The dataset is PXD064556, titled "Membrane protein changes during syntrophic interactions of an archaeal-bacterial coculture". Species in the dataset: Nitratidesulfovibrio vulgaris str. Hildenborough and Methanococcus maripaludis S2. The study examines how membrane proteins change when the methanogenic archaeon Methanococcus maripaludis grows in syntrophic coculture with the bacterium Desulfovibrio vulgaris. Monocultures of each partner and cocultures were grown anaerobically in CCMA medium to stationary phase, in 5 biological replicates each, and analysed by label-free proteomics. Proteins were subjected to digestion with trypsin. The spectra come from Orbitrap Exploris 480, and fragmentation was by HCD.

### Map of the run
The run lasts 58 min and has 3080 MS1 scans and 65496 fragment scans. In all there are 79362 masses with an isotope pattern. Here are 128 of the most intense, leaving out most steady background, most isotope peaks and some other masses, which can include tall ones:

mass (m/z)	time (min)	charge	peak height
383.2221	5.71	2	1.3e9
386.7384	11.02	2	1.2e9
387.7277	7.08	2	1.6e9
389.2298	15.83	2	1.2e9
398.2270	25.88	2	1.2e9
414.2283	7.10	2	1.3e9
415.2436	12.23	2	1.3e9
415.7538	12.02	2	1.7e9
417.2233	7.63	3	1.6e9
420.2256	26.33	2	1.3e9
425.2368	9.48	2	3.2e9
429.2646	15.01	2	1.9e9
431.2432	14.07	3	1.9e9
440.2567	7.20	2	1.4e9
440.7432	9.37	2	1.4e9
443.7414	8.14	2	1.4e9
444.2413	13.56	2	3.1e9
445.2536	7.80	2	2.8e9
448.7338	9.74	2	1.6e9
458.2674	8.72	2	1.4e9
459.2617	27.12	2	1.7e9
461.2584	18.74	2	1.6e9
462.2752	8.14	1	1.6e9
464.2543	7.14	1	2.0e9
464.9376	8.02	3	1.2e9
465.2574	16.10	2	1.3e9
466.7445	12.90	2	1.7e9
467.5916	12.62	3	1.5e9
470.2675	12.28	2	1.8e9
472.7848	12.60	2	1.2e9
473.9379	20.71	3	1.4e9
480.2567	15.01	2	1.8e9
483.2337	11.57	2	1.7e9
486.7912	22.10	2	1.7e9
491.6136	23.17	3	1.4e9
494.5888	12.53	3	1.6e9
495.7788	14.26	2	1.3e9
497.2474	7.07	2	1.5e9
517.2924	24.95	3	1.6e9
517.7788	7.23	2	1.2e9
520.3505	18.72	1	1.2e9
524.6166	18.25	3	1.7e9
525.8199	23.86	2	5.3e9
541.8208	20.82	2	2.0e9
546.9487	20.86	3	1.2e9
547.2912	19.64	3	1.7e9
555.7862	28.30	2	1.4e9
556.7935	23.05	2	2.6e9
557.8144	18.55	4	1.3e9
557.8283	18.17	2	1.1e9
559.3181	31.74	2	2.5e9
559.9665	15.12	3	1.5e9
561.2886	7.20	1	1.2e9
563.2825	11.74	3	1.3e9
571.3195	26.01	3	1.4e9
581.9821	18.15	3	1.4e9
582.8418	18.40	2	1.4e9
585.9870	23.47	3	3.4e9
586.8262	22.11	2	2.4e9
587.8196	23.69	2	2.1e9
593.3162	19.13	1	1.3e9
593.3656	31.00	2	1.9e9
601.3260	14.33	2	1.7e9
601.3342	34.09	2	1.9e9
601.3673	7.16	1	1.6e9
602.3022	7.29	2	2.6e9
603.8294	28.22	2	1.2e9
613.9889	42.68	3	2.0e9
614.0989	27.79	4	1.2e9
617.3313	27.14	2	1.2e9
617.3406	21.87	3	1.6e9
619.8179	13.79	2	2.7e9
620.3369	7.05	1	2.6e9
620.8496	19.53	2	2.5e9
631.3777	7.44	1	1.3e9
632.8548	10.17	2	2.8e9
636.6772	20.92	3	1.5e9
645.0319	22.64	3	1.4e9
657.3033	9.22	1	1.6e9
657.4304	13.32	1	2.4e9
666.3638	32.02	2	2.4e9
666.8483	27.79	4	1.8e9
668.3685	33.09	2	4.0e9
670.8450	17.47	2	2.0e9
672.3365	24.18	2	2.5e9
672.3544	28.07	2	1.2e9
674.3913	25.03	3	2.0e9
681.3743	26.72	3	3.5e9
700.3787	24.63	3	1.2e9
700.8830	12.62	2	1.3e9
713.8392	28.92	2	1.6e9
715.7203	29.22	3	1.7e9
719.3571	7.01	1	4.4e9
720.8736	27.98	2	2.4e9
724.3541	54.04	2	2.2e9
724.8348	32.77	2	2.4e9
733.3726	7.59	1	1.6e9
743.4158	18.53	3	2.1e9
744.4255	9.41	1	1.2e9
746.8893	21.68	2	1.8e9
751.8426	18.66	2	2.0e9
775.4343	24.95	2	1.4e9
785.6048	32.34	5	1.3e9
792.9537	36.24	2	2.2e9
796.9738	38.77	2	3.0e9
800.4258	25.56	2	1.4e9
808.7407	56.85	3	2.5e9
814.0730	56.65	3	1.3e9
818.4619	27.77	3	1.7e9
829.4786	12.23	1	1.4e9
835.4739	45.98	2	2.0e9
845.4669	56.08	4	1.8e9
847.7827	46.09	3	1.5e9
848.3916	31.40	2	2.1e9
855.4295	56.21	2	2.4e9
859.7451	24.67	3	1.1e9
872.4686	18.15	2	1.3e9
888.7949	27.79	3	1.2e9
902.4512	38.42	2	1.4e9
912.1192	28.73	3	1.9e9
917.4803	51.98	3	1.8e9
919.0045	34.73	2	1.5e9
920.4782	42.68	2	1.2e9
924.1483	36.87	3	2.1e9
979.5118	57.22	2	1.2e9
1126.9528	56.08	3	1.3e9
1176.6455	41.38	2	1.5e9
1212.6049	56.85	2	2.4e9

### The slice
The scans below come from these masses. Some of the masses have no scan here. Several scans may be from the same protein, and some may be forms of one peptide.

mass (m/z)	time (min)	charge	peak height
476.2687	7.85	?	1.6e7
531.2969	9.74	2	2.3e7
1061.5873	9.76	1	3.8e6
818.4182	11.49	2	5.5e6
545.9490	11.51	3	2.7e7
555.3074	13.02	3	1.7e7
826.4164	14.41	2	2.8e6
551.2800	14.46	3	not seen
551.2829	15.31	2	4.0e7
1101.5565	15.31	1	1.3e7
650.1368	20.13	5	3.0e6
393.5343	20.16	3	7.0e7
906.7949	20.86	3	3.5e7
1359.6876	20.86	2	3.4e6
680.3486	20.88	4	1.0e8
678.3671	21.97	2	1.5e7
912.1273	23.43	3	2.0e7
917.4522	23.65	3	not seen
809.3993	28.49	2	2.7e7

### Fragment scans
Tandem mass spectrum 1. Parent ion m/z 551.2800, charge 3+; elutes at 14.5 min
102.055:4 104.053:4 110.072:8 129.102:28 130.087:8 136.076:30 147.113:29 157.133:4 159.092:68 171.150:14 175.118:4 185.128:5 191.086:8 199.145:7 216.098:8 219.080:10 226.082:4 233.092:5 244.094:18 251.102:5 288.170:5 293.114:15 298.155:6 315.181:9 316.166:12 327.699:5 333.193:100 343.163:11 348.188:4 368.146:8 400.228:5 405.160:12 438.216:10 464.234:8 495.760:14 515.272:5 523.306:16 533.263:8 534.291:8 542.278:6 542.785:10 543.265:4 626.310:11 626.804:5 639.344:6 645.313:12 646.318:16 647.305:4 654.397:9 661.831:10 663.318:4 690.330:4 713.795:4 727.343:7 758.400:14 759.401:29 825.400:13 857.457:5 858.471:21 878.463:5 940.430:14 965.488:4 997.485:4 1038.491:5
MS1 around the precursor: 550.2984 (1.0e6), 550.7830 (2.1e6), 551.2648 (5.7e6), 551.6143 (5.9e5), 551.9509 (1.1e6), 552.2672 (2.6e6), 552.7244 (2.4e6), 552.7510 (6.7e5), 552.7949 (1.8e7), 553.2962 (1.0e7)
Proposed peptides:
#1 VVMAGGVDSH[Oxidation]SHIAGAK [20%]
#2 VVMAGGVDSHSH[Oxidation]IAGAK [20%]
The doubt is over which residue is modified.
Protein: Tungsten containing formylmethanofuran dehydrogenase, subunit A (fwdA, Q6LXU8), if the peptide is right
Peak identities for the first candidate:
102.055 4 ?
104.053 4 imm M
110.072 8 imm H
129.102 28 y(1)-H2O
130.087 8 y(1)-NH3
136.076 30 ?
147.113 29 y(1)
157.133 4 ?
159.092 68 ?
171.150 14 a(2)
175.118 4 ?
185.128 5 ?
191.086 8 ?
199.145 7 b(2)
216.098 8 ?
219.080 10 ?
226.082 4 ?
233.092 5 ?
244.094 18 ?
251.102 5 ?
288.170 5 ?
293.114 15 ?
298.155 6 ?
315.181 9 ?
316.166 12 ?
327.699 5 ?
333.193 100 y(7)-H2O++
343.163 11 ?
348.188 4 ?
368.146 8 ?
400.228 5 ?
405.160 12 ?
438.216 10 ?
464.234 8 ?
495.760 14 ?
515.272 5 b(6)
523.306 16 ?
533.263 8 ?
534.291 8 ?
542.278 6 ?
542.785 10 ?
543.265 4 ?
626.310 11 y(13)++
626.804 5 ?
639.344 6 ?
645.313 12 ?
646.318 16 ?
647.305 4 ?
654.397 9 ?
661.831 10 y(14)++
663.318 4 ?
690.330 4 ?
713.795 4 ?
727.343 7 y(15)++
758.400 14 ?
759.401 29 ?
825.400 13 ?
857.457 5 ?
858.471 21 ?
878.463 5 ?
940.430 14 ?
965.488 4 ?
997.485 4 ?
1038.491 5 y(10)

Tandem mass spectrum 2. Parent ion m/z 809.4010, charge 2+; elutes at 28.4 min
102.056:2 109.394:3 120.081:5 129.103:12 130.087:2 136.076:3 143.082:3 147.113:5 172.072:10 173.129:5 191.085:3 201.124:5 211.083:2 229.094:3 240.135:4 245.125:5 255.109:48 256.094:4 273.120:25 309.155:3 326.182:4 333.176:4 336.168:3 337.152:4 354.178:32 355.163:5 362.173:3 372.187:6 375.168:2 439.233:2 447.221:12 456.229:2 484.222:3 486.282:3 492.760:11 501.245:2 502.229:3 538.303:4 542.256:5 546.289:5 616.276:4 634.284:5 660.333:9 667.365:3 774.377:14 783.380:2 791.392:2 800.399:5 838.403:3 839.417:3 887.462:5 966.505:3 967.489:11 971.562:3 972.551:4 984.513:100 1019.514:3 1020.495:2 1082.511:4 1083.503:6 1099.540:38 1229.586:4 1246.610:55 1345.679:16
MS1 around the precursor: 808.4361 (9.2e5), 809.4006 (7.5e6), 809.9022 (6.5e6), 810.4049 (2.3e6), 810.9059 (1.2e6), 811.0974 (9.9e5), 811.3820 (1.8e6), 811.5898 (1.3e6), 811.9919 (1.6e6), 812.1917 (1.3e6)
Proposed peptides:
#1 NGTVFDPLNNVNGEK [99%]
Protein: Tungsten containing formylmethanofuran dehydrogenase, subunit A (fwdA, Q6LXU8)
Peak identities:
102.056 2 imm E
109.394 3 ?
120.081 5 imm F
129.103 12 y(1)-H2O
130.087 2 y(1)-NH3
136.076 3 ?
143.082 3 ?
147.113 5 y(1)
172.072 10 b(2)
173.129 5 TV-CO internal
191.085 3 ?
201.124 5 TV internal
211.083 2 ?
229.094 3 NN internal
240.135 4 ?
245.125 5 a(3)
255.109 48 b(3)-H2O
256.094 4 b(3)-NH3
273.120 25 b(3)
309.155 3 ?
326.182 4 ?
333.176 4 y(3)
336.168 3 ?
337.152 4 ?
354.178 32 b(4)-H2O
355.163 5 b(4)-NH3
362.173 3 VFD internal
372.187 6 b(4)
375.168 2 ?
439.233 2 PLNN internal
447.221 12 y(4)
456.229 2 ?
484.222 3 ?
486.282 3 ?
492.760 11 y(9)++
501.245 2 b(5)-H2O
502.229 3 b(5)-NH3
538.303 4 PLNNV internal
542.256 5 ?
546.289 5 y(5)
616.276 4 b(6)-H2O
634.284 5 b(6)
660.333 9 y(6)
667.365 3 ?
774.377 14 y(7)
783.380 2 ?
791.392 2 ?
800.399 5 precursor-H2O++
838.403 3 ?
839.417 3 ?
887.462 5 y(8)
966.505 3 y(9)-H2O
967.489 11 y(9)-NH3
971.562 3 ?
972.551 4 ?
984.513 100 y(9)
1019.514 3 ?
1020.495 2 ?
1082.511 4 y(10)-NH3
1083.503 6 ?
1099.540 38 y(10)
1229.586 4 y(11)-NH3
1246.610 55 y(11)
1345.679 16 y(12)

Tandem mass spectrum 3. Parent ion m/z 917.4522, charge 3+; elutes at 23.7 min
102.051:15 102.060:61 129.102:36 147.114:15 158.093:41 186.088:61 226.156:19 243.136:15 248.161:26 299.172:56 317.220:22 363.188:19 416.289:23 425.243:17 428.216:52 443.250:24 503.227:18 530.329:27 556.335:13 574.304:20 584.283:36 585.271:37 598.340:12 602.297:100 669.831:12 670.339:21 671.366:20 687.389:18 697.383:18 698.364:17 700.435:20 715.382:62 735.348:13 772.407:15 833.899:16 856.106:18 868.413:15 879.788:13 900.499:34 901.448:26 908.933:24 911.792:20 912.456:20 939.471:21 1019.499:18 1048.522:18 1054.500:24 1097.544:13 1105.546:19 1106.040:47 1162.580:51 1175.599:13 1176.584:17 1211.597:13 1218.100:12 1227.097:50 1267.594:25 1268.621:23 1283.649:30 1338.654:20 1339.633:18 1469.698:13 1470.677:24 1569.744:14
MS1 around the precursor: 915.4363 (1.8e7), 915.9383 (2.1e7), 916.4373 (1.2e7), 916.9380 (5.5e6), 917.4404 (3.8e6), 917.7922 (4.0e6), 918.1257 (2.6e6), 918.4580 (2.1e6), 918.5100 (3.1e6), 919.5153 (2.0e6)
Proposed peptides:
#1 NALEIDANNKVVMAGGVDSH[Oxidation]SH[Oxidation]IAGAK [40%]
Protein: Tungsten containing formylmethanofuran dehydrogenase, subunit A (fwdA, Q6LXU8), if the peptide is right
Peak identities:
102.051 15 ?
102.060 61 ?
129.102 36 y(1)-H2O
147.114 15 y(1)
158.093 41 a(2)
186.088 61 b(2)
226.156 19 ?
243.136 15 ?
248.161 26 ?
299.172 56 b(3)
317.220 22 ?
363.188 19 ?
416.289 23 ?
425.243 17 ?
428.216 52 b(4)
443.250 24 ?
503.227 18 ?
530.329 27 ?
556.335 13 ?
574.304 20 ?
584.283 36 ?
585.271 37 ?
598.340 12 ?
602.297 100 ?
669.831 12 y(14)++
670.339 21 ?
671.366 20 ?
687.389 18 ?
697.383 18 ?
698.364 17 b(13)-NH3++
700.435 20 ?
715.382 62 ?
735.348 13 y(15)++
772.407 15 ?
833.899 16 ?
856.106 18 ?
868.413 15 ?
879.788 13 ?
900.499 34 ?
901.448 26 ?
908.933 24 ?
911.792 20 precursor-NH3+++
912.456 20 ?
939.471 21 y(9)
1019.499 18 ?
1048.522 18 ?
1054.500 24 y(10)
1097.544 13 ?
1105.546 19 y(22)++
1106.040 47 y(22)++ 13C
1162.580 51 ?
1175.599 13 ?
1176.584 17 ?
1211.597 13 ?
1218.100 12 y(24)-NH3++
1227.097 50 ?
1267.594 25 y(13)
1268.621 23 ?
1283.649 30 ?
1338.654 20 y(14)
1339.633 18 ?
1469.698 13 y(15)
1470.677 24 ?
1569.744 14 ?

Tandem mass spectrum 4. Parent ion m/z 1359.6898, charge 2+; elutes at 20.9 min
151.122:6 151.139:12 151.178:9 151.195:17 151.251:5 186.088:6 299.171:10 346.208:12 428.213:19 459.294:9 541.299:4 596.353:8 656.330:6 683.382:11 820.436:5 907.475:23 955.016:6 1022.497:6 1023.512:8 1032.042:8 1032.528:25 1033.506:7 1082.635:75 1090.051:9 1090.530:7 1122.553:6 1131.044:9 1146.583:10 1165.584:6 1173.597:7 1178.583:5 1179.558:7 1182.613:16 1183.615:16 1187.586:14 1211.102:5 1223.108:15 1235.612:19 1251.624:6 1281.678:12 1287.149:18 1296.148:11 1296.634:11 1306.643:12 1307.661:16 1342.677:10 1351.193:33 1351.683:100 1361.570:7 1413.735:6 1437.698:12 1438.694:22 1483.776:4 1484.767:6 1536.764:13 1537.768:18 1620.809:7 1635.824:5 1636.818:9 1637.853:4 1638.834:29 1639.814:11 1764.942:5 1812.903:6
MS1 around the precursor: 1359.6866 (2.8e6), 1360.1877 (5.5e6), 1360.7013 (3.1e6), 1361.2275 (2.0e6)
Proposed peptides:
#1 NALEIDANNKVVMAGGVDSHSHIAGAK [99%]
Protein: Tungsten containing formylmethanofuran dehydrogenase, subunit A (fwdA, Q6LXU8)
Peak identities:
151.122 6 ?
151.139 12 ?
151.178 9 ?
151.195 17 ?
151.251 5 ?
186.088 6 b(2)
299.171 10 b(3)
346.208 12 y(4)
428.213 19 b(4)
459.294 9 y(5)
541.299 4 b(5)
596.353 8 y(6)
656.330 6 b(6)
683.382 11 y(7)
820.436 5 y(8)
907.475 23 y(9)
955.016 6 ?
1022.497 6 y(10)
1023.512 8 y(21)-NH3++
1032.042 8 ?
1032.528 25 ?
1033.506 7 ?
1082.635 75 ?
1090.051 9 ?
1090.530 7 ?
1122.553 6 ?
1131.044 9 ?
1146.583 10 ?
1165.584 6 b(11)-NH3
1173.597 7 ?
1178.583 5 y(12)
1179.558 7 ?
1182.613 16 b(11)
1183.615 16 b(11) 13C
1187.586 14 ?
1211.102 5 ?
1223.108 15 ?
1235.612 19 y(13)
1251.624 6 ?
1281.678 12 b(12)
1287.149 18 ?
1296.148 11 ?
1296.634 11 ?
1306.643 12 y(14)
1307.661 16 ?
1342.677 10 ?
1351.193 33 ?
1351.683 100 ?
1361.570 7 ?
1413.735 6 ?
1437.698 12 y(15)
1438.694 22 ?
1483.776 4 b(14)
1484.767 6 b(14) 13C
1536.764 13 y(16)
1537.768 18 y(16) 13C
1620.809 7 ?
1635.824 5 y(17)
1636.818 9 y(17) 13C
1637.853 4 ?
1638.834 29 ?
1639.814 11 ?
1764.942 5 ?
1812.903 6 ?

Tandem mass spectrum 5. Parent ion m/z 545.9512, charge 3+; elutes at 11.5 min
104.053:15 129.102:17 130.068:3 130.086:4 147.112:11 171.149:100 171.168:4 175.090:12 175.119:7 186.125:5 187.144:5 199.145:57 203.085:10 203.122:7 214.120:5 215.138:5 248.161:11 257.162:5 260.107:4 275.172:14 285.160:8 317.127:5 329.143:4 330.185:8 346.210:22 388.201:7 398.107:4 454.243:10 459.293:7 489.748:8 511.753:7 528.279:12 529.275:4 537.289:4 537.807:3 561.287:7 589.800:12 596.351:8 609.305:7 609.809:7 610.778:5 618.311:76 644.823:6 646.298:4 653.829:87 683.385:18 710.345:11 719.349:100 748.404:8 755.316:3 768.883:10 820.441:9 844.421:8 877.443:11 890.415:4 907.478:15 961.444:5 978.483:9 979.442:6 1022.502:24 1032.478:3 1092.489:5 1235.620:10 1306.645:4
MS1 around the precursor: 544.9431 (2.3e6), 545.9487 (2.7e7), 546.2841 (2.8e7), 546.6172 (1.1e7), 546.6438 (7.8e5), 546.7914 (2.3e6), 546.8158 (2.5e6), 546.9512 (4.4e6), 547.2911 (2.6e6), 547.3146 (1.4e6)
Against scan 4, the neutral mass is about 1082.53 Da lighter. The peaks in common include scan 4's y(5), y(6), y(7), y(8), y(9), y(10), y(13) and y(14). Shifted by that mass: that scan's b(12) to 199.145 (b(2) here).
Proposed peptides:
#1 VVMAGGVDSHSHIAGAK [99%]
Protein: Tungsten containing formylmethanofuran dehydrogenase, subunit A (fwdA, Q6LXU8)
Peak identities:
104.053 15 imm M
129.102 17 y(1)-H2O
130.068 3 ?
130.086 4 y(1)-NH3
147.112 11 y(1)
171.149 100 a(2)
171.168 4 ?
175.090 12 MA-CO internal
175.119 7 ?
186.125 5 ?
187.144 5 ?
199.145 57 b(2)
203.085 10 MA internal
203.122 7 ?
214.120 5 GGV internal
215.138 5 ?
248.161 11 ?
257.162 5 y(3)-H2O
260.107 4 MAG internal
275.172 14 y(3)
285.160 8 ?
317.127 5 MAGG internal
329.143 4 GGVD internal
330.185 8 b(3)
346.210 22 y(4)
388.201 7 ?
398.107 4 ?
454.243 10 y(9)++
459.293 7 y(5)
489.748 8 ?
511.753 7 y(10)++
528.279 12 ?
529.275 4 ?
537.289 4 ?
537.807 3 ?
561.287 7 y(11)++
589.800 12 y(12)++
596.351 8 y(6)
609.305 7 y(13)-H2O++
609.809 7 y(13)-H2O++ 13C
610.778 5 ?
618.311 76 y(13)++
644.823 6 y(14)-H2O++
646.298 4 ?
653.829 87 y(14)++
683.385 18 y(7)
710.345 11 y(15)-H2O++
719.349 100 y(15)++
748.404 8 ?
755.316 3 ?
768.883 10 y(16)++
820.441 9 y(8)
844.421 8 ?
877.443 11 ?
890.415 4 ?
907.478 15 y(9)
961.444 5 ?
978.483 9 ?
979.442 6 ?
1022.502 24 y(10)
1032.478 3 ?
1092.489 5 ?
1235.620 10 y(13)
1306.645 4 y(14)
Looks chimeric with: ITEWAKDTK (2+, m/z 546.29): b(2) 215.138, y(2) 248.161, y(6) 748.404, b(7) 844.421, y(7) 877.443, y(8) 978.483

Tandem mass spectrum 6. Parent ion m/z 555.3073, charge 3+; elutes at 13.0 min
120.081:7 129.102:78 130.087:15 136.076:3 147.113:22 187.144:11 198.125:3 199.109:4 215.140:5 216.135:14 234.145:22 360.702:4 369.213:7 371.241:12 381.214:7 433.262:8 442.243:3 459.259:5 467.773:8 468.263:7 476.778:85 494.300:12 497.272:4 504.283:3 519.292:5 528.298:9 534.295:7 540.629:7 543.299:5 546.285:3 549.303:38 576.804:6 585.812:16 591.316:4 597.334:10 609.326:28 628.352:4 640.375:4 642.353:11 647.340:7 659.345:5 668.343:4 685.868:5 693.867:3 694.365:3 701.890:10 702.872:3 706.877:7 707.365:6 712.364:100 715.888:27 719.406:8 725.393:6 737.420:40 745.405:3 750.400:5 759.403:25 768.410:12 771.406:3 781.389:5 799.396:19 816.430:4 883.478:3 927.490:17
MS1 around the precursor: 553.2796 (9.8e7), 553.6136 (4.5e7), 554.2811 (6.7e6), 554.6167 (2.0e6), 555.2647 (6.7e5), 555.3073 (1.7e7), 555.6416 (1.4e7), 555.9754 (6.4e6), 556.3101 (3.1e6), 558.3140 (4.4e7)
Proposed peptides:
#1 TLRPEDSKKDLFSK [99%]
Protein: Tungsten containing formylmethanofuran dehydrogenase, subunit A (fwdA, Q6LXU8)
Peak identities:
120.081 7 imm F
129.102 78 y(1)-H2O
130.087 15 y(1)-NH3
136.076 3 ?
147.113 22 y(1)
187.144 11 a(2)
198.125 3 ?
199.109 4 ?
215.140 5 b(2)
216.135 14 y(2)-H2O
234.145 22 y(2)
360.702 4 y(6)-NH3++
369.213 7 y(6)++
371.241 12 b(3)
381.214 7 y(3)
433.262 8 y(7)++
442.243 3 ?
459.259 5 DSKK internal
467.773 8 y(8)-H2O++
468.263 7 y(8)-NH3++
476.778 85 y(8)++
494.300 12 y(4)
497.272 4 ?
504.283 3 KDLF internal
519.292 5 b(9)-H2O++
528.298 9 b(9)++
534.295 7 y(9)++
540.629 7 ?
543.299 5 ?
546.285 3 ?
549.303 38 precursor-H2O+++
576.804 6 b(10)-H2O++
585.812 16 b(10)++
591.316 4 y(5)-H2O
597.334 10 b(5)
609.326 28 y(5)
628.352 4 ?
640.375 4 ?
642.353 11 b(11)++
647.340 7 y(11)++
659.345 5 ?
668.343 4 ?
685.868 5 ?
693.867 3 ?
694.365 3 ?
701.890 10 ?
702.872 3 ?
706.877 7 b(12)-H2O++
707.365 6 ?
712.364 100 b(6)
715.888 27 b(12)++
719.406 8 y(6)-H2O
725.393 6 y(12)++
737.420 40 y(6)
745.405 3 ?
750.400 5 b(13)-H2O++
759.403 25 b(13)++
768.410 12 ?
771.406 3 a(7)
781.389 5 b(7)-H2O
799.396 19 b(7)
816.430 4 ?
883.478 3 ?
927.490 17 b(8)

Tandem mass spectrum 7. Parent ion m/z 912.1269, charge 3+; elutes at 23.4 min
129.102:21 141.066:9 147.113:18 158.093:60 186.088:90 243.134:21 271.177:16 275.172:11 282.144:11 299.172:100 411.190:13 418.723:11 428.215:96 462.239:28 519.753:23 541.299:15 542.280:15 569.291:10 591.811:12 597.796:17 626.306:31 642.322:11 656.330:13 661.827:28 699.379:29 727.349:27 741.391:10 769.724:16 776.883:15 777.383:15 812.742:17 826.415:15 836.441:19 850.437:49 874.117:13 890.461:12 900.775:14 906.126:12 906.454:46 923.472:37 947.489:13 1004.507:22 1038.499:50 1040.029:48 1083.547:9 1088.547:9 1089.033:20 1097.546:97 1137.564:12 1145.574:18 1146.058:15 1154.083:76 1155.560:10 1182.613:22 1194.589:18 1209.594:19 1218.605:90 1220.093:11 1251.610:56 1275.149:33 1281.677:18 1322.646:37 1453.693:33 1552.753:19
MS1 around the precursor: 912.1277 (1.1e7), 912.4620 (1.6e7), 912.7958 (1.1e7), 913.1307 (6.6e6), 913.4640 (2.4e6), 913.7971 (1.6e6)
Against scan 4, this peptide measures about 15.99 Da heavier. Shared peaks include that scan's b(2), b(3), b(4), b(5), b(6), b(11) and b(12). Moved by the same mass: that scan's y(7) to 699.379, y(8) to 836.441, y(9) to 923.472, y(10) to 1038.499, y(12) to 1194.589.
Proposed peptides:
#1 NALEIDANNKVVMAGGVDSHSH[Oxidation]IAGAK [95%]
Protein: Tungsten containing formylmethanofuran dehydrogenase, subunit A (fwdA, Q6LXU8)
Peak identities:
129.102 21 y(1)-H2O
141.066 9 ?
147.113 18 y(1)
158.093 60 a(2)
186.088 90 b(2)
243.134 21 LE internal
271.177 16 a(3)
275.172 11 y(3)
282.144 11 b(3)-NH3
299.172 100 b(3)
411.190 13 b(4)-NH3
418.723 11 y(8)++
428.215 96 b(4)
462.239 28 y(9)++
519.753 23 y(10)++
541.299 15 b(5)
542.280 15 b(10)++
569.291 10 y(11)++
591.811 12 b(11)++
597.796 17 y(12)++
626.306 31 y(13)++
642.322 11 ?
656.330 13 b(6)
661.827 28 y(14)++
699.379 29 y(7)
727.349 27 ?
741.391 10 ?
769.724 16 ?
776.883 15 y(16)++
777.383 15 y(16)++ 13C
812.742 17 y(24)+++
826.415 15 y(17)++
836.441 19 y(8)
850.437 49 y(25)+++
874.117 13 y(26)+++
890.461 12 y(18)++
900.775 14 ?
906.126 12 precursor-H2O+++
906.454 46 b(18)++
923.472 37 y(9)
947.489 13 y(19)++
1004.507 22 y(20)++
1038.499 50 y(10)
1040.029 48 y(21)++
1083.547 9 b(10)
1088.547 9 ?
1089.033 20 y(22)-NH3++
1097.546 97 y(22)++
1137.564 12 y(11)
1145.574 18 y(23)-NH3++
1146.058 15 ?
1154.083 76 y(23)++
1155.560 10 ?
1182.613 22 b(11)
1194.589 18 y(12)
1209.594 19 y(24)-H2O++
1218.605 90 y(24)++
1220.093 11 ?
1251.610 56 y(13)
1275.149 33 y(25)++
1281.677 18 b(12)
1322.646 37 y(14)
1453.693 33 y(15)
1552.753 19 y(16)

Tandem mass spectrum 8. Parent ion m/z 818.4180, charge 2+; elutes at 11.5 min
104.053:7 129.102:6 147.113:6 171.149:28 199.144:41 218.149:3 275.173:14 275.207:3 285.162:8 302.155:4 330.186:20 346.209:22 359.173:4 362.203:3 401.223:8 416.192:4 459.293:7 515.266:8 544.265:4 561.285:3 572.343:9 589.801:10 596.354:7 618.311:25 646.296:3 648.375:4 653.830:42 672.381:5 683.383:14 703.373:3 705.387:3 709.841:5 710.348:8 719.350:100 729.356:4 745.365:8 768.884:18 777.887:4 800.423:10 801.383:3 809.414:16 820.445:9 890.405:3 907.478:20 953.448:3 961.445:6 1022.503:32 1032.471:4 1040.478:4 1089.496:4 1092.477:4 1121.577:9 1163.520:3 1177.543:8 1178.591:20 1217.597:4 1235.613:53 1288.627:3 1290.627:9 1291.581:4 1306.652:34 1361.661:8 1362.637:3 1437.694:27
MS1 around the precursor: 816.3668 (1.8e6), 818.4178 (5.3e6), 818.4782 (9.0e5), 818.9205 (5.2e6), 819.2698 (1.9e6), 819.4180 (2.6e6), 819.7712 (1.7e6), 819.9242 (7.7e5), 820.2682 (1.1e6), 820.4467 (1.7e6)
The same neutral mass as scan 5, in a different charge state and at about the same time. The peaks in common include scan 5's y(11)++, y(12)++, y(13), y(13)++, y(14), y(14)++, y(15)++ and y(16)++.
Proposed peptides:
#1 VVMAGGVDSHSHIAGAK [99%]
Protein: Tungsten containing formylmethanofuran dehydrogenase, subunit A (fwdA, Q6LXU8)
Peak identities:
104.053 7 imm M
129.102 6 y(1)-H2O
147.113 6 y(1)
171.149 28 a(2)
199.144 41 b(2)
218.149 3 y(2)
275.173 14 y(3)
275.207 3 ?
285.162 8 ?
302.155 4 VMA internal
330.186 20 b(3)
346.209 22 y(4)
359.173 4 VMAG internal
362.203 3 ?
401.223 8 b(4)
416.192 4 ?
459.293 7 y(5)
515.266 8 b(6)
544.265 4 ?
561.285 3 y(11)++
572.343 9 ?
589.801 10 y(12)++
596.354 7 y(6)
618.311 25 y(13)++
646.296 3 ?
648.375 4 ?
653.830 42 y(14)++
672.381 5 ?
683.383 14 y(7)
703.373 3 ?
705.387 3 ?
709.841 5 b(15)++
710.348 8 y(15)-H2O++
719.350 100 y(15)++
729.356 4 b(8)
745.365 8 b(16)++
768.884 18 y(16)++
777.887 4 ?
800.423 10 ?
801.383 3 ?
809.414 16 precursor-H2O++
820.445 9 y(8)
890.405 3 ?
907.478 20 y(9)
953.448 3 b(10)
961.445 6 ?
1022.503 32 y(10)
1032.471 4 ?
1040.478 4 b(11)
1089.496 4 ?
1092.477 4 ?
1121.577 9 y(11)
1163.520 3 ?
1177.543 8 b(12)
1178.591 20 y(12)
1217.597 4 y(13)-H2O
1235.613 53 y(13)
1288.627 3 ?
1290.627 9 b(13)
1291.581 4 ?
1306.652 34 y(14)
1361.661 8 b(14)
1362.637 3 ?
1437.694 27 y(15)

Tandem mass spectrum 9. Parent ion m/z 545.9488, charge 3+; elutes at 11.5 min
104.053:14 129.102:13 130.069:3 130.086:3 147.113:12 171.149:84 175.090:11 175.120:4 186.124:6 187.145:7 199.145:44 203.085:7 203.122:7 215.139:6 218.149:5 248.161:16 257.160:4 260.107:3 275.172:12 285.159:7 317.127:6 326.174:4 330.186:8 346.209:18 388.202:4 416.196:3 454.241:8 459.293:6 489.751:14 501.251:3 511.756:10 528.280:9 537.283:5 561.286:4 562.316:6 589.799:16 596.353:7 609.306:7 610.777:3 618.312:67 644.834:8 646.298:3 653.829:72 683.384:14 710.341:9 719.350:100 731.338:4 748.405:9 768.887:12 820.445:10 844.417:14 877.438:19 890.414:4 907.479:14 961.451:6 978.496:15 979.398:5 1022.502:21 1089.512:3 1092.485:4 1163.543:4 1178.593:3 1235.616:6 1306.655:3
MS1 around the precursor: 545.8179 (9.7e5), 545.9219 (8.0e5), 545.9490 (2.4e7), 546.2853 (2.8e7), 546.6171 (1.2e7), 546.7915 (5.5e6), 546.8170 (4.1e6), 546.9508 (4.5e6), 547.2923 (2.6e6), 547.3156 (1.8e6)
Same neutral mass as scan 8, at another charge and at about the same time. Shared peaks include scan 8's y(12), y(12)++, y(13), y(13)++, y(14), y(14)++, y(15)++ and y(16)++.
Proposed peptides:
#1 VVMAGGVDSHSHIAGAK [99%]
Protein: Tungsten containing formylmethanofuran dehydrogenase, subunit A (fwdA, Q6LXU8)
Peak identities:
104.053 14 imm M
129.102 13 y(1)-H2O
130.069 3 ?
130.086 3 y(1)-NH3
147.113 12 y(1)
171.149 84 a(2)
175.090 11 MA-CO internal
175.120 4 ?
186.124 6 ?
187.145 7 ?
199.145 44 b(2)
203.085 7 MA internal
203.122 7 ?
215.139 6 ?
218.149 5 y(2)
248.161 16 ?
257.160 4 y(3)-H2O
260.107 3 MAG internal
275.172 12 y(3)
285.159 7 ?
317.127 6 MAGG internal
326.174 4 ?
330.186 8 b(3)
346.209 18 y(4)
388.202 4 ?
416.196 3 ?
454.241 8 y(9)++
459.293 6 y(5)
489.751 14 ?
501.251 3 ?
511.756 10 y(10)++
528.280 9 ?
537.283 5 ?
561.286 4 y(11)++
562.316 6 ?
589.799 16 y(12)++
596.353 7 y(6)
609.306 7 y(13)-H2O++
610.777 3 ?
618.312 67 y(13)++
644.834 8 ?
646.298 3 ?
653.829 72 y(14)++
683.384 14 y(7)
710.341 9 y(15)-H2O++
719.350 100 y(15)++
731.338 4 ?
748.405 9 ?
768.887 12 y(16)++
820.445 10 y(8)
844.417 14 ?
877.438 19 ?
890.414 4 ?
907.479 14 y(9)
961.451 6 ?
978.496 15 ?
979.398 5 ?
1022.502 21 y(10)
1089.512 3 ?
1092.485 4 ?
1163.543 4 ?
1178.593 3 y(12)
1235.616 6 y(13)
1306.655 3 y(14)
Looks chimeric with: ITEWAKDTK (2+, m/z 546.29): b(2) 215.139, y(2) 248.161, y(6) 748.405, b(7) 844.417, y(7) 877.438, y(8) 978.496

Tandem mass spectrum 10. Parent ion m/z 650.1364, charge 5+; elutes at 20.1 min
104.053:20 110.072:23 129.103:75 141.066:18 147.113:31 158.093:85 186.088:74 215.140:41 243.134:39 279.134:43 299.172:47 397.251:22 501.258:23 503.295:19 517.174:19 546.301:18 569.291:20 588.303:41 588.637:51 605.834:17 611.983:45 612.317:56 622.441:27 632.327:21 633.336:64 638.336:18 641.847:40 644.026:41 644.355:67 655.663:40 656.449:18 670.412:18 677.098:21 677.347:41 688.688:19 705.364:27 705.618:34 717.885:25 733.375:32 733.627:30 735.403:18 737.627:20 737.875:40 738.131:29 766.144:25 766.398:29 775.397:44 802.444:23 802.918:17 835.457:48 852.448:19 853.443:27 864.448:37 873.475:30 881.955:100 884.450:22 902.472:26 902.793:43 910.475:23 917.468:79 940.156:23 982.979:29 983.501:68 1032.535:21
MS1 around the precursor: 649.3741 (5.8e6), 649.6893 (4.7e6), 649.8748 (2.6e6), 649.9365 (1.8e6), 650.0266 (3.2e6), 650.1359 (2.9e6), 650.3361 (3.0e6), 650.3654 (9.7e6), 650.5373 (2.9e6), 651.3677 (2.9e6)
Proposed peptides:
#1 NALEIDANNKVVMAGGVDSHSHIAGAKVNTGR isolated at M+1 [45%]
#2 NALEIDANN[Deamidated]KVVMAGGVDSHSHIAGAKVNTGR [20%]
#3 NALEIDAN[Deamidated]NKVVMAGGVDSHSHIAGAKVNTGR [20%]
Protein: Tungsten containing formylmethanofuran dehydrogenase, subunit A (fwdA, Q6LXU8)
Peak identities for the first candidate:
104.053 20 imm M
110.072 23 imm H
129.103 75 ?
141.066 18 ?
147.113 31 ?
158.093 85 a(2)
186.088 74 b(2)
215.140 41 LE-CO internal
243.134 39 LE internal
279.134 43 ?
299.172 47 b(3)
397.251 22 ?
501.258 23 ?
503.295 19 ?
517.174 19 ?
546.301 18 y(5)
569.291 20 y(17)+++
588.303 41 y(18)+++
588.637 51 y(18)+++ 13C
605.834 17 y(12)++
611.983 45 y(19)+++
612.317 56 y(19)+++ 13C
622.441 27 ?
632.327 21 ?
633.336 64 ?
638.336 18 ?
641.847 40 ?
644.026 41 ?
644.355 67 ?
655.663 40 y(20)+++
656.449 18 ?
670.412 18 ?
677.098 21 ?
677.347 41 ?
688.688 19 y(21)+++
705.364 27 ?
705.618 34 ?
717.885 25 y(14)++
733.375 32 b(14)-H2O++
733.627 30 ?
735.403 18 ?
737.627 20 ?
737.875 40 ?
738.131 29 ?
766.144 25 ?
766.398 29 y(15)-H2O++
775.397 44 y(15)++
802.444 23 y(8)
802.918 17 ?
835.457 48 ?
852.448 19 ?
853.443 27 y(17)++
864.448 37 ?
873.475 30 ?
881.955 100 y(18)++
884.450 22 ?
902.472 26 y(27)+++
902.793 43 ?
910.475 23 ?
917.468 79 y(19)++
940.156 23 y(28)+++
982.979 29 y(20)++
983.501 68 ?
1032.535 21 y(21)++

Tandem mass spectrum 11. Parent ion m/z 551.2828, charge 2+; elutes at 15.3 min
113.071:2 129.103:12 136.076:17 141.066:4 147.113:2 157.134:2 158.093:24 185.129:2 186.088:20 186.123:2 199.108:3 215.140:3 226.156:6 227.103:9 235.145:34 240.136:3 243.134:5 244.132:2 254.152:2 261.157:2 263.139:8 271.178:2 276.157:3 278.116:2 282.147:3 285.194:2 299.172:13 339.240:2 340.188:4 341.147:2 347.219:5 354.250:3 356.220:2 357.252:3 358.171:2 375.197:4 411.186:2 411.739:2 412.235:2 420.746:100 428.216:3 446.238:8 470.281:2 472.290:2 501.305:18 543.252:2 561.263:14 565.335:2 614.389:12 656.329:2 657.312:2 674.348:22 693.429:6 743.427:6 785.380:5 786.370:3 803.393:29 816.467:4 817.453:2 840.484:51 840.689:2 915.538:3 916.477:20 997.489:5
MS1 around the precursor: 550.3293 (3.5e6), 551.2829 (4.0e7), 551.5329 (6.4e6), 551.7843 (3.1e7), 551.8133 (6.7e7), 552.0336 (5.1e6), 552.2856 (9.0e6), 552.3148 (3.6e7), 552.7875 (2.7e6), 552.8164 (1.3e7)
Relative to scan 4, this peptide measures about 1616.81 Da lighter. Shared peaks include scan 4's b(2), b(3), b(4) and b(6).
Proposed peptides:
#1 NALEIDANNK [99%]
Protein: Tungsten containing formylmethanofuran dehydrogenase, subunit A (fwdA, Q6LXU8)
Peak identities:
113.071 2 ?
129.103 12 y(1)-H2O
136.076 17 ?
141.066 4 ?
147.113 2 y(1)
157.134 2 ?
158.093 24 a(2)
185.129 2 ?
186.088 20 b(2)
186.123 2 ?
199.108 3 ?
215.140 3 ?
226.156 6 ?
227.103 9 ?
235.145 34 ?
240.136 3 ?
243.134 5 ?
244.132 2 y(2)-NH3
254.152 2 ?
261.157 2 y(2)
263.139 8 ?
271.178 2 a(3)
276.157 3 ?
278.116 2 ?
282.147 3 b(3)-NH3
285.194 2 ?
299.172 13 b(3)
339.240 2 ?
340.188 4 ?
341.147 2 ?
347.219 5 ?
354.250 3 ?
356.220 2 LEI internal
357.252 3 ?
358.171 2 y(3)-NH3
375.197 4 y(3)
411.186 2 b(4)-NH3
411.739 2 ?
412.235 2 ?
420.746 100 ?
428.216 3 b(4)
446.238 8 y(4)
470.281 2 ?
472.290 2 ?
501.305 18 ?
543.252 2 y(5)-H2O
561.263 14 y(5)
565.335 2 ?
614.389 12 ?
656.329 2 b(6)
657.312 2 ?
674.348 22 y(6)
693.429 6 ?
743.427 6 ?
785.380 5 y(7)-H2O
786.370 3 y(7)-NH3
803.393 29 y(7)
816.467 4 ?
817.453 2 ?
840.484 51 ?
840.689 2 ?
915.538 3 ?
916.477 20 y(8)
997.489 5 ?
Looks chimeric with: YVPELPKKE (2+, m/z 551.81): b(2) 263.139, y(2) 276.157, y(4) 501.305, y(5) 614.389, y(6) 743.427, y(7) 840.484

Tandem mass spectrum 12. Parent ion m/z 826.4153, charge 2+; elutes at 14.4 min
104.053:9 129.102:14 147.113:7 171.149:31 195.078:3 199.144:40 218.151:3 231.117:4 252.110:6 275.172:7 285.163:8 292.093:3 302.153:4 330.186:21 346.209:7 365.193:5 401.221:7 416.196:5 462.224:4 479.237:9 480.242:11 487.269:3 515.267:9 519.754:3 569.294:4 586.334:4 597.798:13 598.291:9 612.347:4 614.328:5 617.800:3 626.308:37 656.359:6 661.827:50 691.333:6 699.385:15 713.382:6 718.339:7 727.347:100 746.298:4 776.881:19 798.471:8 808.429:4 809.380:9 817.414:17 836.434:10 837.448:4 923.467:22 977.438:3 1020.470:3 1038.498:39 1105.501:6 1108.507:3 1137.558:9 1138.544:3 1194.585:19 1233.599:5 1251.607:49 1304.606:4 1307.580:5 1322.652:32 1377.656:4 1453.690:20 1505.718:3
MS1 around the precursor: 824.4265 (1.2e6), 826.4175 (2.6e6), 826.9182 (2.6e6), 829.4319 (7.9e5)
Compared with scan 5, the neutral mass is about 15.98 Da heavier. Shared peaks include that scan's b(2), b(3), y(1), y(3) and y(4). Moved by the same mass: scan 5's y(6) to 612.347, y(7) to 699.385, y(8) to 836.434, y(9) to 923.467, y(10) to 1038.498.
Proposed peptides:
#1 VVMAGGVDSHSH[Oxidation]IAGAK [75%]
Protein: Tungsten containing formylmethanofuran dehydrogenase, subunit A (fwdA, Q6LXU8), if the peptide is right
Peak identities:
104.053 9 imm M
129.102 14 y(1)-H2O
147.113 7 y(1)
171.149 31 a(2)
195.078 3 ?
199.144 40 b(2)
218.151 3 y(2)
231.117 4 VM internal
252.110 6 ?
275.172 7 y(3)
285.163 8 ?
292.093 3 ?
302.153 4 VMA internal
330.186 21 b(3)
346.209 7 y(4)
365.193 5 ?
401.221 7 b(4)
416.196 5 ?
462.224 4 ?
479.237 9 ?
480.242 11 ?
487.269 3 a(6)
515.267 9 b(6)
519.754 3 y(10)++
569.294 4 y(11)++
586.334 4 ?
597.798 13 y(12)++
598.291 9 ?
612.347 4 y(6)
614.328 5 b(7)
617.800 3 y(13)-NH3++
626.308 37 y(13)++
656.359 6 ?
661.827 50 y(14)++
691.333 6 ?
699.385 15 y(7)
713.382 6 ?
718.339 7 y(15)-H2O++
727.347 100 y(15)++
746.298 4 ?
776.881 19 y(16)++
798.471 8 ?
808.429 4 ?
809.380 9 ?
817.414 17 precursor-H2O++
836.434 10 y(8)
837.448 4 ?
923.467 22 y(9)
977.438 3 ?
1020.470 3 ?
1038.498 39 y(10)
1105.501 6 ?
1108.507 3 ?
1137.558 9 y(11)
1138.544 3 ?
1194.585 19 y(12)
1233.599 5 y(13)-H2O
1251.607 49 y(13)
1304.606 4 ?
1307.580 5 ?
1322.652 32 y(14)
1377.656 4 b(14)
1453.690 20 y(15)
1505.718 3 b(16)

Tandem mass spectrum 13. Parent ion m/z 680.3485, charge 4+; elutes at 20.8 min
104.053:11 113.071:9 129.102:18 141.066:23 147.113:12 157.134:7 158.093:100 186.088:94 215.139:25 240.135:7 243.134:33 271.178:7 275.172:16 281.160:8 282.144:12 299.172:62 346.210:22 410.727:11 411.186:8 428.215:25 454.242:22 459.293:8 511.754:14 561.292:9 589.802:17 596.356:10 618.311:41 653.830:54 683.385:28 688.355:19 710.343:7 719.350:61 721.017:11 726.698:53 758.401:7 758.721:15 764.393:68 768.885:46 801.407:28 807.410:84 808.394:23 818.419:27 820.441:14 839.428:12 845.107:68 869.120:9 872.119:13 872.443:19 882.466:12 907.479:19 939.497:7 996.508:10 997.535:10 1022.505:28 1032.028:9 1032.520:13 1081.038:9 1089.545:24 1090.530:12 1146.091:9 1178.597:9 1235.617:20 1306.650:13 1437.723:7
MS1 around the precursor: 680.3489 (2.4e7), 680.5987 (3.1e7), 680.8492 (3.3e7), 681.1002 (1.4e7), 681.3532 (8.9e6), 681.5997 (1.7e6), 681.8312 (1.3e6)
The same neutral mass as scan 4, in a different charge state and at about the same time. Recurring here: that scan's y(6), y(7), y(8), y(9), y(10), y(12), y(13) and y(14).
Proposed peptides:
#1 NALEIDANNKVVMAGGVDSHSHIAGAK [99%]
Protein: Tungsten containing formylmethanofuran dehydrogenase, subunit A (fwdA, Q6LXU8)
Peak identities:
104.053 11 imm M
113.071 9 ?
129.102 18 y(1)-H2O
141.066 23 ?
147.113 12 y(1)
157.134 7 ?
158.093 100 a(2)
186.088 94 b(2)
215.139 25 LE-CO internal
240.135 7 ?
243.134 33 LE internal
271.178 7 a(3)
275.172 16 y(3)
281.160 8 b(3)-H2O
282.144 12 b(3)-NH3
299.172 62 b(3)
346.210 22 y(4)
410.727 11 y(8)++
411.186 8 b(4)-NH3
428.215 25 b(4)
454.242 22 y(9)++
459.293 8 y(5)
511.754 14 y(10)++
561.292 9 y(11)++
589.802 17 y(12)++
596.356 10 y(6)
618.311 41 y(13)++
653.830 54 y(14)++
683.385 28 y(7)
688.355 19 y(21)+++
710.343 7 b(7)-NH3
719.350 61 y(15)++
721.017 11 ?
726.698 53 y(22)+++
758.401 7 ?
758.721 15 ?
764.393 68 y(23)+++
768.885 46 y(16)++
801.407 28 ?
807.410 84 y(24)+++
808.394 23 ?
818.419 27 y(17)++
820.441 14 y(8)
839.428 12 ?
845.107 68 y(25)+++
869.120 9 ?
872.119 13 ?
872.443 19 ?
882.466 12 y(18)++
907.479 19 y(9)
939.497 7 y(19)++
996.508 10 y(20)++
997.535 10 ?
1022.505 28 y(10)
1032.028 9 y(21)++
1032.520 13 ?
1081.038 9 y(22)-NH3++
1089.545 24 y(22)++
1090.530 12 ?
1146.091 9 y(23)++
1178.597 9 y(12)
1235.617 20 y(13)
1306.650 13 y(14)
1437.723 7 ?

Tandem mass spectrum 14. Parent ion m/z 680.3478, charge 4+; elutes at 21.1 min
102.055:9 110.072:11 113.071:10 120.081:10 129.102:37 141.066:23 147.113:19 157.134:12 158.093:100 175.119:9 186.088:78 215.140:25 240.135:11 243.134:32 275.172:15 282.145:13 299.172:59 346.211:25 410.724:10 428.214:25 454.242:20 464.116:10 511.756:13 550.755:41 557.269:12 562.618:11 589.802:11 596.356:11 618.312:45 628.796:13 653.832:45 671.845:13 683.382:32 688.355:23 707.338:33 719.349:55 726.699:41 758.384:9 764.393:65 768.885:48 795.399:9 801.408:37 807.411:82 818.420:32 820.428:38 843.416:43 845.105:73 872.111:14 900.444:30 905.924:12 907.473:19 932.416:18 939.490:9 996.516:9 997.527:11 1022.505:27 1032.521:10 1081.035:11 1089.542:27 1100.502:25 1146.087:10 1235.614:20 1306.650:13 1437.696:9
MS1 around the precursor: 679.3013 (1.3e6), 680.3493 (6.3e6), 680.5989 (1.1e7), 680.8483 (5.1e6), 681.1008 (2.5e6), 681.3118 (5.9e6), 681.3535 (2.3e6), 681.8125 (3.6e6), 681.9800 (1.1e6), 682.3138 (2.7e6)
The same precursor as scan 13 and at about the same time. The peaks in common include scan 13's y(20)++, y(21)+++, y(22)++, y(22)+++, y(23)++, y(23)+++, y(24)+++ and y(25)+++.
Proposed peptides:
#1 NALEIDANNKVVMAGGVDSHSHIAGAK [99%]
Protein: Tungsten containing formylmethanofuran dehydrogenase, subunit A (fwdA, Q6LXU8)
Peak identities:
102.055 9 imm E
110.072 11 imm H
113.071 10 ?
120.081 10 ?
129.102 37 y(1)-H2O
141.066 23 ?
147.113 19 y(1)
157.134 12 ?
158.093 100 a(2)
175.119 9 ?
186.088 78 b(2)
215.140 25 LE-CO internal
240.135 11 ?
243.134 32 LE internal
275.172 15 y(3)
282.145 13 b(3)-NH3
299.172 59 b(3)
346.211 25 y(4)
410.724 10 y(8)++
428.214 25 b(4)
454.242 20 y(9)++
464.116 10 ?
511.756 13 y(10)++
550.755 41 ?
557.269 12 ?
562.618 11 ?
589.802 11 y(12)++
596.356 11 y(6)
618.312 45 y(13)++
628.796 13 ?
653.832 45 y(14)++
671.845 13 ?
683.382 32 y(7)
688.355 23 y(21)+++
707.338 33 ?
719.349 55 y(15)++
726.699 41 y(22)+++
758.384 9 ?
764.393 65 y(23)+++
768.885 48 y(16)++
795.399 9 ?
801.408 37 ?
807.411 82 y(24)+++
818.420 32 y(17)++
820.428 38 ?
843.416 43 ?
845.105 73 y(25)+++
872.111 14 ?
900.444 30 ?
905.924 12 ?
907.473 19 y(9)
932.416 18 ?
939.490 9 y(19)++
996.516 9 y(20)++
997.527 11 ?
1022.505 27 y(10)
1032.521 10 ?
1081.035 11 y(22)-NH3++
1089.542 27 y(22)++
1100.502 25 ?
1146.087 10 y(23)++
1235.614 20 y(13)
1306.650 13 y(14)
1437.696 9 y(15)

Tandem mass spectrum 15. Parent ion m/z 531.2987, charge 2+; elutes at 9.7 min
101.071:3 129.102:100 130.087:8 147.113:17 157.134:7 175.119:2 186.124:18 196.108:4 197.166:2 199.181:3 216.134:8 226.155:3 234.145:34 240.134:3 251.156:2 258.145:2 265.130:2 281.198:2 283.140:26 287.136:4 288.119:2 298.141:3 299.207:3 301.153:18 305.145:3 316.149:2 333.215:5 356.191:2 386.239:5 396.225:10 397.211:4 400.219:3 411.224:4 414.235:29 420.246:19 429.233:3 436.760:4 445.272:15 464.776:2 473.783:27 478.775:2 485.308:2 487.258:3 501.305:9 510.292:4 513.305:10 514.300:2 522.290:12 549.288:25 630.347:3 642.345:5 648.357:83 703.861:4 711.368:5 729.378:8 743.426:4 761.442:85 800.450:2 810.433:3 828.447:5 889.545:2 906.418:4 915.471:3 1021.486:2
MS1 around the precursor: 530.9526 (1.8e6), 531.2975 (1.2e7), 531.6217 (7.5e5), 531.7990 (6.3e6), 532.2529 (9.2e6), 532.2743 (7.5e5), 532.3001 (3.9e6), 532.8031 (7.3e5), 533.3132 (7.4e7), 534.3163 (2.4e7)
Proposed peptides:
#1 DGKIVESVSK [99%]
Protein: Tungsten containing formylmethanofuran dehydrogenase, subunit A (fwdA, Q6LXU8)
Peak identities:
101.071 3 ?
129.102 100 y(1)-H2O
130.087 8 y(1)-NH3
147.113 17 y(1)
157.134 7 ?
175.119 2 ?
186.124 18 GK internal
196.108 4 ?
197.166 2 ?
199.181 3 ?
216.134 8 y(2)-H2O
226.155 3 ?
234.145 34 y(2)
240.134 3 ?
251.156 2 ?
258.145 2 ?
265.130 2 ?
281.198 2 ?
283.140 26 b(3)-H2O
287.136 4 ?
288.119 2 ?
298.141 3 VES-H2O internal
299.207 3 GKI internal
301.153 18 b(3)
305.145 3 ?
316.149 2 VES internal
333.215 5 y(3)
356.191 2 b(7)-H2O++
386.239 5 a(4)
396.225 10 b(4)-H2O
397.211 4 b(4)-NH3
400.219 3 ?
411.224 4 ?
414.235 29 b(4)
420.246 19 y(4)
429.233 3 IVES internal
436.760 4 y(8)-NH3++
445.272 15 y(8)++
464.776 2 y(9)-H2O++
473.783 27 y(9)++
478.775 2 ?
485.308 2 a(5)
487.258 3 ?
501.305 9 ?
510.292 4 ?
513.305 10 b(5)
514.300 2 ?
522.290 12 precursor-H2O++
549.288 25 y(5)
630.347 3 y(6)-H2O
642.345 5 b(6)
648.357 83 y(6)
703.861 4 ?
711.368 5 b(7)-H2O
729.378 8 b(7)
743.426 4 y(7)-H2O
761.442 85 y(7)
800.450 2 a(8)
810.433 3 b(8)-H2O
828.447 5 b(8)
889.545 2 ?
906.418 4 ?
915.471 3 b(9)
1021.486 2 ?

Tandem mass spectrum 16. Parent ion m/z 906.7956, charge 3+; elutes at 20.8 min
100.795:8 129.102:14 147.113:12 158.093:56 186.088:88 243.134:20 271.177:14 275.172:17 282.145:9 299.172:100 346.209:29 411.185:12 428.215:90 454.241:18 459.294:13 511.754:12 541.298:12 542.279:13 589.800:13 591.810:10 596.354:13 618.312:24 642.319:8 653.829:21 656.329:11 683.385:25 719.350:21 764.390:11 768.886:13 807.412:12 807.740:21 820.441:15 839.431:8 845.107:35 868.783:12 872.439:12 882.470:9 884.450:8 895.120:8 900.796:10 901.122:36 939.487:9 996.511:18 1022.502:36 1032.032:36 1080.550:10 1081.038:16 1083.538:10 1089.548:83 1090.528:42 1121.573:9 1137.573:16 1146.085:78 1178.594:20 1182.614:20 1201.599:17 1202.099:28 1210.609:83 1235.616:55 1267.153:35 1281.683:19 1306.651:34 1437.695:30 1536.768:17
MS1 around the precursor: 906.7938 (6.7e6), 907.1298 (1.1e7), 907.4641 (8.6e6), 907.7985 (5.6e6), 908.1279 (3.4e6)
The same neutral mass as scan 4, at another charge and at about the same time. Recurring here: that scan's y(7), y(8), y(10), y(12), y(13), y(14), y(15) and y(16).
Proposed peptides:
#1 NALEIDANNKVVMAGGVDSHSHIAGAK [99%]
Protein: Tungsten containing formylmethanofuran dehydrogenase, subunit A (fwdA, Q6LXU8)
Peak identities:
100.795 8 ?
129.102 14 y(1)-H2O
147.113 12 y(1)
158.093 56 a(2)
186.088 88 b(2)
243.134 20 LE internal
271.177 14 a(3)
275.172 17 y(3)
282.145 9 b(3)-NH3
299.172 100 b(3)
346.209 29 y(4)
411.185 12 b(4)-NH3
428.215 90 b(4)
454.241 18 y(9)++
459.294 13 y(5)
511.754 12 y(10)++
541.298 12 b(5)
542.279 13 b(10)++
589.800 13 y(12)++
591.810 10 b(11)++
596.354 13 y(6)
618.312 24 y(13)++
642.319 8 ?
653.829 21 y(14)++
656.329 11 b(6)
683.385 25 y(7)
719.350 21 y(15)++
764.390 11 ?
768.886 13 y(16)++
807.412 12 y(24)+++
807.740 21 y(24)+++ 13C
820.441 15 y(8)
839.431 8 ?
845.107 35 ?
868.783 12 y(26)+++
872.439 12 ?
882.470 9 y(18)++
884.450 8 ?
895.120 8 ?
900.796 10 precursor-H2O+++
901.122 36 precursor-NH3+++
939.487 9 y(19)++
996.511 18 y(20)++
1022.502 36 y(10)
1032.032 36 y(21)++
1080.550 10 ?
1081.038 16 y(22)-NH3++
1083.538 10 b(10)
1089.548 83 y(22)++
1090.528 42 ?
1121.573 9 y(11)
1137.573 16 y(23)-NH3++
1146.085 78 y(23)++
1178.594 20 y(12)
1182.614 20 b(11)
1201.599 17 y(24)-H2O++
1202.099 28 y(24)-NH3++
1210.609 83 y(24)++
1235.616 55 y(13)
1267.153 35 y(25)++
1281.683 19 b(12)
1306.651 34 y(14)
1437.695 30 y(15)
1536.768 17 y(16)

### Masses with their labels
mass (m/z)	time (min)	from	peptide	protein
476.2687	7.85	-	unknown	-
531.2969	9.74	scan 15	DGKIVESVSK	fwdA
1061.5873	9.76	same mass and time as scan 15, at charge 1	DGKIVESVSK	fwdA
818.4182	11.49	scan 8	VVMAGGVDSHSHIAGAK	fwdA
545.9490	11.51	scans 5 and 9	VVMAGGVDSHSHIAGAK	fwdA
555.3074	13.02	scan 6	TLRPEDSKKDLFSK	fwdA
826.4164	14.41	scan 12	VVMAGGVDSHSH[Oxidation]IAGAK (uncertain)	fwdA, if the peptide is right
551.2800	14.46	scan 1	VVMAGGVDSH[Oxidation]SHIAGAK (only a guess)	fwdA, if the peptide is right
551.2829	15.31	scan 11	NALEIDANNK	fwdA
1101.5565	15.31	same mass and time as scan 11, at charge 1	NALEIDANNK	fwdA
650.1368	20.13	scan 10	NALEIDANNKVVMAGGVDSHSHIAGAKVNTGR isolated at M+1 (modification uncertain)	fwdA
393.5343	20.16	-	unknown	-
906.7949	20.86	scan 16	NALEIDANNKVVMAGGVDSHSHIAGAK	fwdA
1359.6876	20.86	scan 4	NALEIDANNKVVMAGGVDSHSHIAGAK	fwdA
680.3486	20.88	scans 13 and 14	NALEIDANNKVVMAGGVDSHSHIAGAK	fwdA
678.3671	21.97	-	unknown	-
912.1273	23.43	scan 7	NALEIDANNKVVMAGGVDSHSH[Oxidation]IAGAK	fwdA
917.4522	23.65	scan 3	NALEIDANNKVVMAGGVDSH[Oxidation]SH[Oxidation]IAGAK (only a guess)	fwdA, if the peptide is right
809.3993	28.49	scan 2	NGTVFDPLNNVNGEK	fwdA

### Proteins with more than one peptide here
- Scans 2, 4, 5, 6, 7, 8, 9, 10, 11, 13, 14, 15 and 16: 7 peptides of Tungsten containing formylmethanofuran dehydrogenase, subunit A (fwdA, Q6LXU8). These scans cover residues 7-21 and 28-83 of its 567 residues. Scans 1, 3 and 12 may belong here too.